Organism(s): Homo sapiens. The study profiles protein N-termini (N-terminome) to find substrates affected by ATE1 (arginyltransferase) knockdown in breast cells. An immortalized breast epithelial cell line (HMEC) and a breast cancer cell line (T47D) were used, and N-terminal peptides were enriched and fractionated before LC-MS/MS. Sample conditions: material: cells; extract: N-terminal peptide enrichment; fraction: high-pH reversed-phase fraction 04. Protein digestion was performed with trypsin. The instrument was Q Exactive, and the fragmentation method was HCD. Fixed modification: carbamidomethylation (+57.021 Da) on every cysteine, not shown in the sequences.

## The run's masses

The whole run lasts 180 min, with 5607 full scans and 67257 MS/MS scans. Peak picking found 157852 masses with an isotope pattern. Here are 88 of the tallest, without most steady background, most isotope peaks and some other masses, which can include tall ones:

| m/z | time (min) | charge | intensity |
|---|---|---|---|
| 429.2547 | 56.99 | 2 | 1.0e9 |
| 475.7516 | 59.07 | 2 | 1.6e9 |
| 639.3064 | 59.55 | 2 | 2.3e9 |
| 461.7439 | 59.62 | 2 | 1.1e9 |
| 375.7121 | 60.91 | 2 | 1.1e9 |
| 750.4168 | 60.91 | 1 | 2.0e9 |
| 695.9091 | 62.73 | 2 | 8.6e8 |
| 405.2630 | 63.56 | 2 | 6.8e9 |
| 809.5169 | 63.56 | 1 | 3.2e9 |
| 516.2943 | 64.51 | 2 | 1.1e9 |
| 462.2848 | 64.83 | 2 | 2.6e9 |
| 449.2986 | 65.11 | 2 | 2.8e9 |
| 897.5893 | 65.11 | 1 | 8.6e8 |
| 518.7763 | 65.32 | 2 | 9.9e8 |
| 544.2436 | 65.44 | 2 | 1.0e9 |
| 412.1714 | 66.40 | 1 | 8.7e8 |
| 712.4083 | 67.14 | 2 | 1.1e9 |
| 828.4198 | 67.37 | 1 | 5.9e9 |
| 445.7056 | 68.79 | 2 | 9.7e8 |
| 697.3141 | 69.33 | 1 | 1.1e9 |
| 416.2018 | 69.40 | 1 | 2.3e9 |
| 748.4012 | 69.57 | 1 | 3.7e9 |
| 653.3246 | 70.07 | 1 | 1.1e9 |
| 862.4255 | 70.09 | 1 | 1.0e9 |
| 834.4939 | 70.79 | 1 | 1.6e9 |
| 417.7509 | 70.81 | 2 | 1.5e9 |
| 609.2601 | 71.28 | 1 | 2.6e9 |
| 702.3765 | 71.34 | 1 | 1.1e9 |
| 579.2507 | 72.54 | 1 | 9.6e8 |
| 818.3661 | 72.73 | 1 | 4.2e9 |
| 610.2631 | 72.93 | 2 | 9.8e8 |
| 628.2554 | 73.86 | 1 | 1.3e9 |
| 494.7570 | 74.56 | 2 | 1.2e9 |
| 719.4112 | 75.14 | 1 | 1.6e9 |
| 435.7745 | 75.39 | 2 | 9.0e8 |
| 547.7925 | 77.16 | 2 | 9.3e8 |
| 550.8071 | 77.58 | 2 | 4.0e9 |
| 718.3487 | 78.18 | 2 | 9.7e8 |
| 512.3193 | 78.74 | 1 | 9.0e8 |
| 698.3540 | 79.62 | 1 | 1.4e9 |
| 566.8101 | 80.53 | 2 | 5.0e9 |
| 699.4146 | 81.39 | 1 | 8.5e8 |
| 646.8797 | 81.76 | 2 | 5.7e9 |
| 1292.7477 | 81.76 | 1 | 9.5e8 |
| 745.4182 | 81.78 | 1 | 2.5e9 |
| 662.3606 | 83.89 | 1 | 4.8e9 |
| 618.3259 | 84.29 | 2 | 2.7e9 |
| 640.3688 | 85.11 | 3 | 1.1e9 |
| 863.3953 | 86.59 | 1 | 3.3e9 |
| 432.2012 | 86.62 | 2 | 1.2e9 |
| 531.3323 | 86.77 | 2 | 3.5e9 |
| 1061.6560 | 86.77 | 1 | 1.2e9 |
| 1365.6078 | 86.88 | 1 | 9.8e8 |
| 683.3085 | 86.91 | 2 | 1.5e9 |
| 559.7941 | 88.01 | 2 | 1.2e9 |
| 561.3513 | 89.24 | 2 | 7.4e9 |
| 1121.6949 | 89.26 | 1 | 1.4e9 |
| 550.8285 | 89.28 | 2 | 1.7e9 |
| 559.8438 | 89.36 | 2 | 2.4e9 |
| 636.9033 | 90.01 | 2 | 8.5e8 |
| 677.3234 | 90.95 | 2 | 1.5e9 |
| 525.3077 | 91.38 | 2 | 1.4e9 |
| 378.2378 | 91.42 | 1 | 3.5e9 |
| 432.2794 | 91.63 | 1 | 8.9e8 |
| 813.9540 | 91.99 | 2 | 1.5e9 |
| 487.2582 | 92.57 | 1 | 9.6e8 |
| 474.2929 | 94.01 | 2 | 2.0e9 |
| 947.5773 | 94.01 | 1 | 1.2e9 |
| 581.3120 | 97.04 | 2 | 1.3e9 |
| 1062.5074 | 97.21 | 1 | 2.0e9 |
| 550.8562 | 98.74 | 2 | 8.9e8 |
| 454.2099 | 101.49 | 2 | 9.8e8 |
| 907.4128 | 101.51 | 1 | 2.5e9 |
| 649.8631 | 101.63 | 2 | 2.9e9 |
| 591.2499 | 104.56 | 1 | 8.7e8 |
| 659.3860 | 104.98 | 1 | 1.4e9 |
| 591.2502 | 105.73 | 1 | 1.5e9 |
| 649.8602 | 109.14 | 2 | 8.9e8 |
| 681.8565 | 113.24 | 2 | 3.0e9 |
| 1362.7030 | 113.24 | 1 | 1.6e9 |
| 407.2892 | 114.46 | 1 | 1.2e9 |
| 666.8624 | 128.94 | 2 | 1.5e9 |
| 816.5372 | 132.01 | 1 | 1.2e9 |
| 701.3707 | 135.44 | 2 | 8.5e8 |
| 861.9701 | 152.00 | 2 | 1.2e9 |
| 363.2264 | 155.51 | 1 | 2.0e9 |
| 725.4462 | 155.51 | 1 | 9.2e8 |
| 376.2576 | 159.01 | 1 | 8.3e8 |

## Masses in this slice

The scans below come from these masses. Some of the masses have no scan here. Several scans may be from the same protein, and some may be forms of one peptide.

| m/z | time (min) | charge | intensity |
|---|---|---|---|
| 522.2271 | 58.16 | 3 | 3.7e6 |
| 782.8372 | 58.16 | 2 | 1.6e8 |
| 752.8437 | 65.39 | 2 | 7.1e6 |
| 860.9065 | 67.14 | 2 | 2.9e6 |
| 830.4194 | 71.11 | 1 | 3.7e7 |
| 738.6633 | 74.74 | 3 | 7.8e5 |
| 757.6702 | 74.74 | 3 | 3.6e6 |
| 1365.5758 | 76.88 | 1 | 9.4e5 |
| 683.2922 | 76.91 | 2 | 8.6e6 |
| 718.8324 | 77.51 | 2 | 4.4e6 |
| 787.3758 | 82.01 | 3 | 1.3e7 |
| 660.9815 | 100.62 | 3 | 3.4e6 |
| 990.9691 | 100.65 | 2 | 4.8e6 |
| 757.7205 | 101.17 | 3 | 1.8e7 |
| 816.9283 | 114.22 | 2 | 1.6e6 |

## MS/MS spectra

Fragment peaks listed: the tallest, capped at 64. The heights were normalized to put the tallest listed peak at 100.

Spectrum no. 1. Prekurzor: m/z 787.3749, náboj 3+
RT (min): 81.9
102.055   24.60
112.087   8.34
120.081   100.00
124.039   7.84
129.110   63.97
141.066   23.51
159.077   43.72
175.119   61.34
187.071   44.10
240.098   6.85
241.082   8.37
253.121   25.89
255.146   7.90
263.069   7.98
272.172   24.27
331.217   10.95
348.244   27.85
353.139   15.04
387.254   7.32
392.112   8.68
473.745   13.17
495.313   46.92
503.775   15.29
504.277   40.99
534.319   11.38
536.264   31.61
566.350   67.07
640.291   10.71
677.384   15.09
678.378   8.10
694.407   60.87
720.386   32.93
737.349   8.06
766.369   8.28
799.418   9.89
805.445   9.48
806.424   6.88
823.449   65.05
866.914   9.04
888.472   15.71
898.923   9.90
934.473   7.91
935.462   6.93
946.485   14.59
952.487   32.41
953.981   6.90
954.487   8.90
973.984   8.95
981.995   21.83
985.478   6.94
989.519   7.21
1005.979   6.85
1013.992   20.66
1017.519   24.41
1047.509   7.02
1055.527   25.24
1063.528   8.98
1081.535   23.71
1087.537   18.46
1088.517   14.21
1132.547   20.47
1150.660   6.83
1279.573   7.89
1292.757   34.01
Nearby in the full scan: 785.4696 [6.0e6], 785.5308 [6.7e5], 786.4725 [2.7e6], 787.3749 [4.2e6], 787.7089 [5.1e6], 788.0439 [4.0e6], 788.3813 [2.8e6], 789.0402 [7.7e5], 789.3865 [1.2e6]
Candidate peptides:
1. MDFPTISRSPSGPPAMDLEGPR with an M+2 precursor | 0.45
Source protein: Amyloid-beta A4 precursor protein-binding family A member 3 (APBA3, O96018), if the peptide is right
Matched peaks: 102.06 (immonium E) | 112.09 (immonium R-NH3) | 120.08 (immonium F) | 175.12 (y1) | 255.15 (y2-NH3) | 272.17 (y2) | 934.47 (y18²⁺) | 973.98 (y19-H2O²⁺) | 985.48 (y9) | 1132.55 (b10)

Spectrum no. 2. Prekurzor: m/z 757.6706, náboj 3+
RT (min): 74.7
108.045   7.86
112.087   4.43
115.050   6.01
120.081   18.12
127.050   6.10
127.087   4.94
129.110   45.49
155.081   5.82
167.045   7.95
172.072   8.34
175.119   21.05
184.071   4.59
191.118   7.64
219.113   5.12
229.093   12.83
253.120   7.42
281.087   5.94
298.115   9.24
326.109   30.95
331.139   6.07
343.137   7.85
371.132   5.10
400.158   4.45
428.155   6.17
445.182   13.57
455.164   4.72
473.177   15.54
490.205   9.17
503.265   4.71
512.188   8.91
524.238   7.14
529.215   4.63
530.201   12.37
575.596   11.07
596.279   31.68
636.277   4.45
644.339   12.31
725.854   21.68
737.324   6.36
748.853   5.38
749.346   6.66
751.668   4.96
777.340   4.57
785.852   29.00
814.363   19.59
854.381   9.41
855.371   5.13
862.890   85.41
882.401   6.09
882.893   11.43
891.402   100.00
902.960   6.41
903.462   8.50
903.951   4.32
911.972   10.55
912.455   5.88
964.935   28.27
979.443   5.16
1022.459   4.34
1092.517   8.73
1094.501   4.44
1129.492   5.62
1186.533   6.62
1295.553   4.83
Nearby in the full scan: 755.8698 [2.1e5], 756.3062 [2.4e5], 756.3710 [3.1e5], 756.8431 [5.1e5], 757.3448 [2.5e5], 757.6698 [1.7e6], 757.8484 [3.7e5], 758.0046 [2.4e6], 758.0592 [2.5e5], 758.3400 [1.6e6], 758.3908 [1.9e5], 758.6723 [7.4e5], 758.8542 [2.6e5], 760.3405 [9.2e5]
Candidate peptides:
1. GGGGNFGPGPGSNFRGGSDGYGSGR | 0.99
Source protein: Heterogeneous nuclear ribonucleoproteins A2/B1 (HNRNPA2B1, P22626)
Matched peaks: 112.09 (immonium R-NH3) | 115.05 (b2) | 120.08 (immonium F) | 127.09 (internal GP-CO) | 155.08 (internal GP) | 172.07 (b3) | 175.12 (y1) | 229.09 (b4) | 326.11 (b5-NH3) | 343.14 (b5) | 473.18 (b6-NH3) | 490.21 (b6) | 529.22 (b7-H2O) | 530.20 (b7-NH3) | 596.28 (y6) | 751.67 (parent-H2O³⁺) | 777.34 (y16-NH3²⁺) | 785.85 (y16²⁺) | 814.36 (y17²⁺) | 854.38 (y18-NH3²⁺) | 855.37 (b11) | 862.89 (y18²⁺) | 882.40 (y19-H2O²⁺) | 882.89 (y19-NH3²⁺) | 891.40 (y19²⁺) | 964.94 (y20²⁺)

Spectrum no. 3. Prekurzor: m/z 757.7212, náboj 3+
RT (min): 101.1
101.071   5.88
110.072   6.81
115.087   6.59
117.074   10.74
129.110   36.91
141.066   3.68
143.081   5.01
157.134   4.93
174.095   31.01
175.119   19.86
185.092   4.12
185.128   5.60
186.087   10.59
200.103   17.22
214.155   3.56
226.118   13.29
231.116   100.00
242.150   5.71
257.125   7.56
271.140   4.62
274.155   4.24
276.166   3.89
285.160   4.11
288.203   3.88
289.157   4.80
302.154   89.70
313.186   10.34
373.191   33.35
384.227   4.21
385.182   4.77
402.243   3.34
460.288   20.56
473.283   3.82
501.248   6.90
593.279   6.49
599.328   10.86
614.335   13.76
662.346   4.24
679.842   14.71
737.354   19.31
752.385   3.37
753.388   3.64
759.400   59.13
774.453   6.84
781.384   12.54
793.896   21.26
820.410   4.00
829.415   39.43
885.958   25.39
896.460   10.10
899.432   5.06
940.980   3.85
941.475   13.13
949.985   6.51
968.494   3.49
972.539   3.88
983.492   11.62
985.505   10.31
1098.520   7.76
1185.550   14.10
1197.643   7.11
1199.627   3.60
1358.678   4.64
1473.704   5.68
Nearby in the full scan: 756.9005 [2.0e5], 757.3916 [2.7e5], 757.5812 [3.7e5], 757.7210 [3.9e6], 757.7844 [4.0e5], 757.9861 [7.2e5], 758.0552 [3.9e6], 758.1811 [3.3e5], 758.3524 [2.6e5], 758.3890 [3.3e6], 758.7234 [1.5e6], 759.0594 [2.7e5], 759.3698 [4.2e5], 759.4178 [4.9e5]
Candidate peptides:
1. AAAAVSESWPELELAERERR with an M+1 precursor | 0.50
2. VMAAQVALRRQQAQEESEAR | 0.15
The evidence is split between these peptides.
Source protein: Leucine-rich repeat-containing protein 47 (LRRC47, Q8N1G4), if the peptide is right
Matched peaks, assuming the first: 115.09 (a2) | 143.08 (b2) | 175.12 (y1) | 285.16 (b4) | 384.23 (b5) | 599.33 (y4-NH3)

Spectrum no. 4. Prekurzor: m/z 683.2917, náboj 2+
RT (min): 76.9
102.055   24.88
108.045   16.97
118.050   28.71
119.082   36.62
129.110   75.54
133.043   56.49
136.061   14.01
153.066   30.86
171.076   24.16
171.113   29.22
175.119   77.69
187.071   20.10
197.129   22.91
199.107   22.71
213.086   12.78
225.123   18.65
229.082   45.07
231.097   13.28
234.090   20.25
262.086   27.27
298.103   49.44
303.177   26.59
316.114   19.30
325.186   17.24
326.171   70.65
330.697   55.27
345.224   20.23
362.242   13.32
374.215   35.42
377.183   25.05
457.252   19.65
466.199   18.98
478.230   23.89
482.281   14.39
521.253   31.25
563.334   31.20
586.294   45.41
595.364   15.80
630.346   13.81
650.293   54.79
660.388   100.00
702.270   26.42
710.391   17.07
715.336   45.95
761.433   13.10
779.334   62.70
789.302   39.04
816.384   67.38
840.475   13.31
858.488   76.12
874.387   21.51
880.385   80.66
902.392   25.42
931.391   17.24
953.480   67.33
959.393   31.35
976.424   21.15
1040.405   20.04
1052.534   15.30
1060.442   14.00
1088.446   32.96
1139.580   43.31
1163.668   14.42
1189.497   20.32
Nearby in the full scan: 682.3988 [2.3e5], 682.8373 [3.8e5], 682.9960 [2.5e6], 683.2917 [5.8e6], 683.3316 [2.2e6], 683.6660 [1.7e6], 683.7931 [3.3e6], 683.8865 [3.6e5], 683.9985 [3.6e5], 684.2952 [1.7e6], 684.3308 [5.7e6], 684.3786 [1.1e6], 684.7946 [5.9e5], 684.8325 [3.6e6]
Candidate peptides:
1. (pyro)-QLTCTEEM(ox)AQR | 0.99
Source protein: Na(+)/H(+) exchange regulatory cofactor NHE-RF2 (NHERF2, Q15599)
Matched peaks: 102.06 (immonium E) | 133.04 (immonium C(cam)) | 175.12 (y1) | 197.13 (a2) | 225.12 (b2) | 303.18 (y2) | 326.17 (b3) | 374.22 (y3) | 457.25 (y4-CH4SO) | 521.25 (y4) | 586.29 (y5-CH4SO) | 650.29 (y5) | 715.34 (y6-CH4SO) | 779.33 (y6) | 816.38 (y7-CH4SO) | 880.39 (y7) | 1040.41 (y8)

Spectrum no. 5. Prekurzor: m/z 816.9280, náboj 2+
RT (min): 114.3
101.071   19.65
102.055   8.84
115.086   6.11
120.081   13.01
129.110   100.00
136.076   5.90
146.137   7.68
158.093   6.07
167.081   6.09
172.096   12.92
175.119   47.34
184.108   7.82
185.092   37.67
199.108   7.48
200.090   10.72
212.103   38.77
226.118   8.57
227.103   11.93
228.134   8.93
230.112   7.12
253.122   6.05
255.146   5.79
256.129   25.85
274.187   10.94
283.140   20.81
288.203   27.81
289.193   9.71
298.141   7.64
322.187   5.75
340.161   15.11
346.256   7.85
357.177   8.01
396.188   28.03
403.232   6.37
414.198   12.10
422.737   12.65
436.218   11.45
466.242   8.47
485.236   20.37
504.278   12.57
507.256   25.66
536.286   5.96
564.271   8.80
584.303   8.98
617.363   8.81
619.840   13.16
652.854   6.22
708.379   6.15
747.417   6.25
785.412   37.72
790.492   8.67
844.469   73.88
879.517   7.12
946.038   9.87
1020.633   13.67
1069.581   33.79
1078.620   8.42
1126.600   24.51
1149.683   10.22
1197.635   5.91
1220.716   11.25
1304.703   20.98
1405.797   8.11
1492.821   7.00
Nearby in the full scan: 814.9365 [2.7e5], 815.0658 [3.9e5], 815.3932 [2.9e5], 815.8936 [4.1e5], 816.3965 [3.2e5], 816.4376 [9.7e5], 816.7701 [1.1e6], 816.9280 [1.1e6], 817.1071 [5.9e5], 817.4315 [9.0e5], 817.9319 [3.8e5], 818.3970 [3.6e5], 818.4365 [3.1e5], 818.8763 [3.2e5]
Candidate peptides:
1. (pyro)-QLPNAGPGAPPALGFSR | 0.90
Source protein: Uncharacterized protein C6orf132 (C6orf132, Q5T0Z8)
Matched peaks: 101.07 (immonium Q) | 120.08 (immonium F) | 158.09 (y1-NH3) | 175.12 (y1) | 212.10 (internal GPG) | 226.12 (internal AGP) | 283.14 (internal PNA) | 340.16 (internal PNAG) | 422.74 (y8²⁺) | 436.22 (b4) | 466.24 (y4) | 507.26 (b5) | 536.29 (a6) | 564.27 (b6) | 747.42 (y7) | 844.47 (y8) | 1069.58 (y11) | 1126.60 (y12) | 1197.64 (y13)

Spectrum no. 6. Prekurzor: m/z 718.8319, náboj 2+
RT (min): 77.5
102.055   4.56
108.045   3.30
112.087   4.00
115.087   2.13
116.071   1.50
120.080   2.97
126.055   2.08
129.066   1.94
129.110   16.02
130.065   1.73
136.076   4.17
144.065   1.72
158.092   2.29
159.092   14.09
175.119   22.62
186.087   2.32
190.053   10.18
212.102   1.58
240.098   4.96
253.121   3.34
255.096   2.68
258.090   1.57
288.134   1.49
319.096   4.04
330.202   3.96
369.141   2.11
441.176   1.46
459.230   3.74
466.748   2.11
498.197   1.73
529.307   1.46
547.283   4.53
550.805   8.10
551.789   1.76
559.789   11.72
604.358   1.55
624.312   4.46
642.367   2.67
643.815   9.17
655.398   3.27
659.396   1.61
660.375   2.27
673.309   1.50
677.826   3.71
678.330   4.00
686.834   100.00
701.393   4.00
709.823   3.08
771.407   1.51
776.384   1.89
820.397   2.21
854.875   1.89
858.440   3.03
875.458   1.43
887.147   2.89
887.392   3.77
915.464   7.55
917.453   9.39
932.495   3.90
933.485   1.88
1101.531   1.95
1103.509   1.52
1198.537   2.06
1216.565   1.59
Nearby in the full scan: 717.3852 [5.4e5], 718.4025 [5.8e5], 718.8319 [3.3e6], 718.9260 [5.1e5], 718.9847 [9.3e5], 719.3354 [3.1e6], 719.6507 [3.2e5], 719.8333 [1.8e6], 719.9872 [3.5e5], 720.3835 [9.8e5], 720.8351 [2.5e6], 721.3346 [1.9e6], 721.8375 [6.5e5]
Candidate peptides:
1. (ac)-M(ox)EWGSESAAVRR | 0.99
Source protein: Endoplasmic reticulum metallopeptidase 1 (ERMP1, Q7Z2K6)
Matched peaks: 102.06 (immonium E) | 112.09 (immonium R-NH3) | 158.09 (y1-NH3) | 159.09 (immonium W) | 175.12 (y1) | 190.05 (b1) | 255.10 (b2-CH4SO) | 319.10 (b2) | 330.20 (y6²⁺) | 441.18 (b3-CH4SO) | 466.75 (y9²⁺) | 498.20 (b4-CH4SO) | 559.79 (y10²⁺) | 624.31 (y11²⁺) | 642.37 (y6-NH3) | 659.40 (y6) | 686.83 (parent-CH4SO²⁺) | 709.82 (parent-H2O²⁺) | 771.41 (y7-NH3) | 858.44 (y8-NH3) | 875.46 (y8) | 915.46 (y9-NH3) | 932.50 (y9) | 1101.53 (y10-NH3)

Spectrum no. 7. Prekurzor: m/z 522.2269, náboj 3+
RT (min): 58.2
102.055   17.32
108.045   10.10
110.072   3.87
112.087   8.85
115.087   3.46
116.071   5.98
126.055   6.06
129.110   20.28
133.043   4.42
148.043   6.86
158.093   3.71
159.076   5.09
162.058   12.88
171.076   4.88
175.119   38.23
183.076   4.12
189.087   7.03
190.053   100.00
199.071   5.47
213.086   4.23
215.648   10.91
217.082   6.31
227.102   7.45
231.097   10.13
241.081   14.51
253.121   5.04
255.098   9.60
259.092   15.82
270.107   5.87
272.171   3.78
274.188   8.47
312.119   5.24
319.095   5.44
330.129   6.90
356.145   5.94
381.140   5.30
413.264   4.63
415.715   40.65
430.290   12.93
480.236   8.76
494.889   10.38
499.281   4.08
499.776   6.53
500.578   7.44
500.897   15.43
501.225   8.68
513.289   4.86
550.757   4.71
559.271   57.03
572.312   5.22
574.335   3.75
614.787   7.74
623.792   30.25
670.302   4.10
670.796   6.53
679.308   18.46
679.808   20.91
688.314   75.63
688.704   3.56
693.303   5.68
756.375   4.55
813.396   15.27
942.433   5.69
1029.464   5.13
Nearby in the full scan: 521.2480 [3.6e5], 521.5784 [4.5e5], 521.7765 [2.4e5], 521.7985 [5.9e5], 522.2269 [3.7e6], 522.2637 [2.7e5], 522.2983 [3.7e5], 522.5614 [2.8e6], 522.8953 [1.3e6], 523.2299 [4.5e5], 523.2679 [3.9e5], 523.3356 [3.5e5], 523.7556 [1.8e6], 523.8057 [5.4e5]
Candidate peptides:
1. (ac)-M(ox)EEASEGGGNDRVR | 0.99
Source protein: Vesicle-associated membrane protein 8 (VAMP8, Q9BV40)
Matched peaks: 102.06 (immonium E) | 112.09 (immonium R-NH3) | 158.09 (y1-NH3) | 159.08 (internal AS) | 162.06 (a1) | 175.12 (y1) | 189.09 (internal SE-CO) | 190.05 (b1) | 199.07 (internal SE-H2O) | 215.65 (y3²⁺) | 217.08 (internal SE) | 231.10 (internal EE-CO) | 241.08 (internal EE-H2O) | 255.10 (b2-CH4SO) | 259.09 (internal EE) | 274.19 (y2) | 312.12 (internal EEA-H2O) | 319.10 (b2) | 330.13 (internal EEA) | 413.26 (y3-NH3) | 415.72 (y8²⁺) | 430.29 (y3) | 480.24 (y9²⁺) | 500.90 (parent-CH4SO³⁺) | 550.76 (y11-NH3²⁺) | 559.27 (y11²⁺) | 614.79 (y12-H2O²⁺) | 623.79 (y12²⁺) | 679.31 (y13-H2O²⁺) | 679.81 (y13-H2O²⁺ iso1) | 688.31 (y13²⁺) | 756.38 (y7-NH3) | 813.40 (y8-NH3) | 942.43 (y9-NH3) | 1029.46 (y10-NH3)

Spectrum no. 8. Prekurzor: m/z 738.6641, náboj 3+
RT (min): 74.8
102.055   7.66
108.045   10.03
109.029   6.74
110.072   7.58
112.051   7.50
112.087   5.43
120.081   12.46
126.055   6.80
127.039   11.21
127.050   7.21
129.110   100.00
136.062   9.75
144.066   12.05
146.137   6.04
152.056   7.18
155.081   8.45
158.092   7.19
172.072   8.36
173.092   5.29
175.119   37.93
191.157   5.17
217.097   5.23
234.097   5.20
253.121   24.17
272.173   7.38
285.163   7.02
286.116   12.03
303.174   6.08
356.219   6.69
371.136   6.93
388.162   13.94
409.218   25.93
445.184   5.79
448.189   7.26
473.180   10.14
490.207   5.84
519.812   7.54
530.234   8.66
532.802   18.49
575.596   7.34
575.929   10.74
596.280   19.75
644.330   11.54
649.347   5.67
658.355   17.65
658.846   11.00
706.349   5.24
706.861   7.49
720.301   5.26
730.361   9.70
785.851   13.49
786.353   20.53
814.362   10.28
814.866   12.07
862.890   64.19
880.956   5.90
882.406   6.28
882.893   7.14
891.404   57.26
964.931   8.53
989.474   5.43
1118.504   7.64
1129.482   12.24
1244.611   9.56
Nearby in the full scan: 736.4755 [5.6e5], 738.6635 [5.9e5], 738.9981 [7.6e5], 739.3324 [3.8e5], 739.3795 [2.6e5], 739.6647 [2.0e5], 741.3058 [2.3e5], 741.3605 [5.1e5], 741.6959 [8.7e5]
Relative to scan 2, the neutral mass is about 57.02 Da lighter. The two peak together, so the shorter may have broken off the longer in the ion source. Shared peaks include that scan's b3, y1, y6, y16²⁺, y17²⁺, y18²⁺, y19²⁺ and y20²⁺. Moved by the same mass: that scan's b5 to 286.12 (b4 here).
Candidate peptides:
1. GGGNFGPGPGSNFRGGSDGYGSGR | 0.90
Source protein: Heterogeneous nuclear ribonucleoproteins A2/B1 (HNRNPA2B1, P22626)
Matched peaks: 112.09 (immonium R-NH3) | 120.08 (immonium F) | 158.09 (y1-NH3) | 172.07 (b3) | 175.12 (y1) | 286.12 (b4) | 448.19 (y10-NH3²⁺) | 473.18 (b6-NH3) | 490.21 (b6) | 596.28 (y6) | 785.85 (y16²⁺) | 786.35 (y16²⁺ iso1) | 814.36 (y17²⁺) | 814.87 (y17²⁺ iso1) | 862.89 (y18²⁺) | 882.41 (y19-H2O²⁺) | 882.89 (y19-NH3²⁺) | 891.40 (y19²⁺) | 964.93 (y20²⁺) | 1129.48 (b13-NH3)

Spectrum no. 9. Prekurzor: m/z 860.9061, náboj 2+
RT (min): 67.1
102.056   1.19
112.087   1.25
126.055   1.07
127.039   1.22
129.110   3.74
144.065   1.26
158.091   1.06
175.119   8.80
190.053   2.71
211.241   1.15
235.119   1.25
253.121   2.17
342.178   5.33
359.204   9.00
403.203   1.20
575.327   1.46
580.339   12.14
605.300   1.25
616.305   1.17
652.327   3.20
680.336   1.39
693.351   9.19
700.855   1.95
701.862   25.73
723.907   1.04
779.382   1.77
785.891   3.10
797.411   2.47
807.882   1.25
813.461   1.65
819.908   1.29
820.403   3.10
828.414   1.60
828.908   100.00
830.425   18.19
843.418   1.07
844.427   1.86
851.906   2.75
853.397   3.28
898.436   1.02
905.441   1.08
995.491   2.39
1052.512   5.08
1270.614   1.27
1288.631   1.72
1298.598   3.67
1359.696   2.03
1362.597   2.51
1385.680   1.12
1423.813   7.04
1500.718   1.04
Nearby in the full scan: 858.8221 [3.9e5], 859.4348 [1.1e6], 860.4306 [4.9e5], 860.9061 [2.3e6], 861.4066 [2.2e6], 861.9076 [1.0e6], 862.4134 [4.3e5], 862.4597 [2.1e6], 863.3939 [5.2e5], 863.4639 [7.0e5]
Candidate peptides:
1. (ac)-M(ox)EPPRGPPANGAEPSR | 0.99
Source protein: Serine/threonine-protein kinase A-Raf (ARAF, P10398)
Matched peaks: 102.06 (immonium E) | 112.09 (immonium R-NH3) | 158.09 (y1-NH3) | 175.12 (y1) | 190.05 (b1) | 342.18 (y3-NH3) | 359.20 (y3) | 605.30 (b5-CH4SO) | 616.31 (y6) | 693.35 (y14-NH3²⁺) | 701.86 (y14²⁺) | 828.91 (parent-CH4SO²⁺) | 851.91 (parent-H2O²⁺) | 898.44 (y9) | 995.49 (y10) | 1052.51 (y11) | 1288.63 (y13-NH3) | 1385.68 (y14-NH3)

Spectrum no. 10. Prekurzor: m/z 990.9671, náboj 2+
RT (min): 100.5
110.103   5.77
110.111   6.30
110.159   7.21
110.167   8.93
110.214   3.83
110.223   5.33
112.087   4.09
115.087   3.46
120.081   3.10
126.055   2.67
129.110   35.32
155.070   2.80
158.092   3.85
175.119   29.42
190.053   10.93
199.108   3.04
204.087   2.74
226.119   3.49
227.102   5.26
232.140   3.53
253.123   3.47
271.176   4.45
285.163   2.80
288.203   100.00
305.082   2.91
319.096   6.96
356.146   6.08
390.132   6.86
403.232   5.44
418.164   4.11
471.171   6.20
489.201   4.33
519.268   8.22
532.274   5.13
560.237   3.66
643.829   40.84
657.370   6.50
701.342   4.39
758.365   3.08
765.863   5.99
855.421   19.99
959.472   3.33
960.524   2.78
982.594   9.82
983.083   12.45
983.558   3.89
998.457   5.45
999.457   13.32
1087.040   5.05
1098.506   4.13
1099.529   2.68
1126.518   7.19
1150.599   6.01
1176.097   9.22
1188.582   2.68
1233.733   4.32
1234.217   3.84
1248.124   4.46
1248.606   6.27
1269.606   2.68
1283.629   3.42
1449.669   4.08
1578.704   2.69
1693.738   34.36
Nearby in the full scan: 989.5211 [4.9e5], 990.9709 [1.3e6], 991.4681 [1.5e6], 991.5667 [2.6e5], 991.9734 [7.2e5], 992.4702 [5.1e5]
Candidate peptides:
1. (pyro)-QLPEEDFRQPPEEDLR | 0.99
Source protein: RNA-binding protein 12B (RBM12B, Q8IXT5)
Matched peaks: 112.09 (immonium R-NH3) | 120.08 (immonium F) | 158.09 (y1-NH3) | 175.12 (y1) | 199.11 (internal PE-CO) | 226.12 (internal QP) | 227.10 (internal PE) | 271.18 (y2-NH3) | 288.20 (y2) | 356.15 (internal PEE) | 403.23 (y3) | 471.17 (internal PEED) | 532.27 (y4) | 643.83 (y10²⁺) | 701.34 (y11²⁺) | 758.37 (y6) | 765.86 (y12²⁺) | 855.42 (y7) | 998.46 (b8) | 1126.52 (b9) | 1449.67 (b12) | 1578.70 (b13) | 1693.74 (b14)

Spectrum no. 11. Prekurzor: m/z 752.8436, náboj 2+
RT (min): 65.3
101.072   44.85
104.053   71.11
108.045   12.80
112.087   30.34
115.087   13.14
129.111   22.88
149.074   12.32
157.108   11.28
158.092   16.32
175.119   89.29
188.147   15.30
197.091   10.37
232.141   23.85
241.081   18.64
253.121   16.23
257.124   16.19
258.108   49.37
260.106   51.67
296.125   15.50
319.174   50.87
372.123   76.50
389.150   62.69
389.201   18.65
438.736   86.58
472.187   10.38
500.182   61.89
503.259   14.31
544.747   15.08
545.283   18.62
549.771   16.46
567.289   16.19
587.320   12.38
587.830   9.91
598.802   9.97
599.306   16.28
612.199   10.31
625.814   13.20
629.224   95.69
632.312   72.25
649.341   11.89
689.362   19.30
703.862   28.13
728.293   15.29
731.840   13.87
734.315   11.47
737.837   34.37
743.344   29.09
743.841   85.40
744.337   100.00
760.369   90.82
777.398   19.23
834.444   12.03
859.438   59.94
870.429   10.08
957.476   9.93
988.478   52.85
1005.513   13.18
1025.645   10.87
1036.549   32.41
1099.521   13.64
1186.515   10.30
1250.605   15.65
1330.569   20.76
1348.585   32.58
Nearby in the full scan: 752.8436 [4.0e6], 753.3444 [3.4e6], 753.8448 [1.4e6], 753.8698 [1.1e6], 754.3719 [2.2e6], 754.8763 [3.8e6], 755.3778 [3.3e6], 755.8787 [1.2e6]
Candidate peptides:
1. (pyro)-QEMQEVQSSRSGR | 0.99
Source protein: Heterogeneous nuclear ribonucleoproteins A2/B1 (HNRNPA2B1, P22626)
Matched peaks: 101.07 (immonium Q) | 104.05 (immonium M) | 112.09 (immonium R-NH3) | 157.11 (y1-H2O) | 158.09 (y1-NH3) | 175.12 (y1) | 232.14 (y2) | 241.08 (b2) | 258.11 (internal QE) | 260.11 (internal MQ) | 319.17 (y3) | 372.12 (b3) | 389.15 (internal EMQ) | 389.20 (y7²⁺) | 438.74 (y8²⁺) | 472.19 (a4) | 500.18 (b4) | 503.26 (y9²⁺) | 545.28 (y5-NH3) | 567.29 (y10²⁺) | 612.20 (b5-NH3) | 629.22 (b5) | 632.31 (y6-NH3) | 649.34 (y6) | 728.29 (b6) | 743.84 (parent-H2O²⁺) | 744.34 (parent-NH3²⁺) | 760.37 (y7-NH3) | 777.40 (y7) | 859.44 (y8-NH3) | 988.48 (y9-NH3) | 1005.51 (y9) | 1186.52 (b10) | 1330.57 (b12)

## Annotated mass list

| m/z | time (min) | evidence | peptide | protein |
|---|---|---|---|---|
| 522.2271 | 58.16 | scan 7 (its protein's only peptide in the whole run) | (ac)-M(ox)EEASEGGGNDRVR | VAMP8 (rests on one peptide) |
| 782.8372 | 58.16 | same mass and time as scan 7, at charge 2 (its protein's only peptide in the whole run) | (ac)-M(ox)EEASEGGGNDRVR | VAMP8 (rests on one peptide) |
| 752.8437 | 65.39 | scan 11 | (pyro)-QEMQEVQSSRSGR | HNRNPA2B1 |
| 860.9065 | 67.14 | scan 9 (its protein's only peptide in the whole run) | (ac)-M(ox)EPPRGPPANGAEPSR | ARAF (rests on one peptide) |
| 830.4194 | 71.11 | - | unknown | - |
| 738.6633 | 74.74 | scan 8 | GGGNFGPGPGSNFRGGSDGYGSGR | HNRNPA2B1 |
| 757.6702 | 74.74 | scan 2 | GGGGNFGPGPGSNFRGGSDGYGSGR | HNRNPA2B1 |
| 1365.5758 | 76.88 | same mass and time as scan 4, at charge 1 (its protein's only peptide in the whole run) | (pyro)-QLTCTEEM(ox)AQR | NHERF2 (rests on one peptide) |
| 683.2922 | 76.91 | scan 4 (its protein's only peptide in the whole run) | (pyro)-QLTCTEEM(ox)AQR | NHERF2 (rests on one peptide) |
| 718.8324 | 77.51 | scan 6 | (ac)-M(ox)EWGSESAAVRR | ERMP1 |
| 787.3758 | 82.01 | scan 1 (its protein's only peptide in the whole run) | MDFPTISRSPSGPPAMDLEGPR with an M+2 precursor (only a guess) | APBA3, if the peptide is right (rests on one peptide) |
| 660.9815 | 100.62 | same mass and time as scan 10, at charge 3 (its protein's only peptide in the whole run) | (pyro)-QLPEEDFRQPPEEDLR | RBM12B (rests on one peptide) |
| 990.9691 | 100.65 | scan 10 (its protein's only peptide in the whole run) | (pyro)-QLPEEDFRQPPEEDLR | RBM12B (rests on one peptide) |
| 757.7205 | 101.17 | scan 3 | AAAAVSESWPELELAERERR with an M+1 precursor (only a guess) | LRRC47, if the peptide is right |
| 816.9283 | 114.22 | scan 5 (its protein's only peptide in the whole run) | (pyro)-QLPNAGPGAPPALGFSR | C6orf132 (rests on one peptide) |

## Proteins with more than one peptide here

- Scans 2, 8 and 11: 3 peptides of Heterogeneous nuclear ribonucleoproteins A2/B1 (HNRNPA2B1, P22626). These scans cover residues 191-203 and 214-238 of its 353 residues.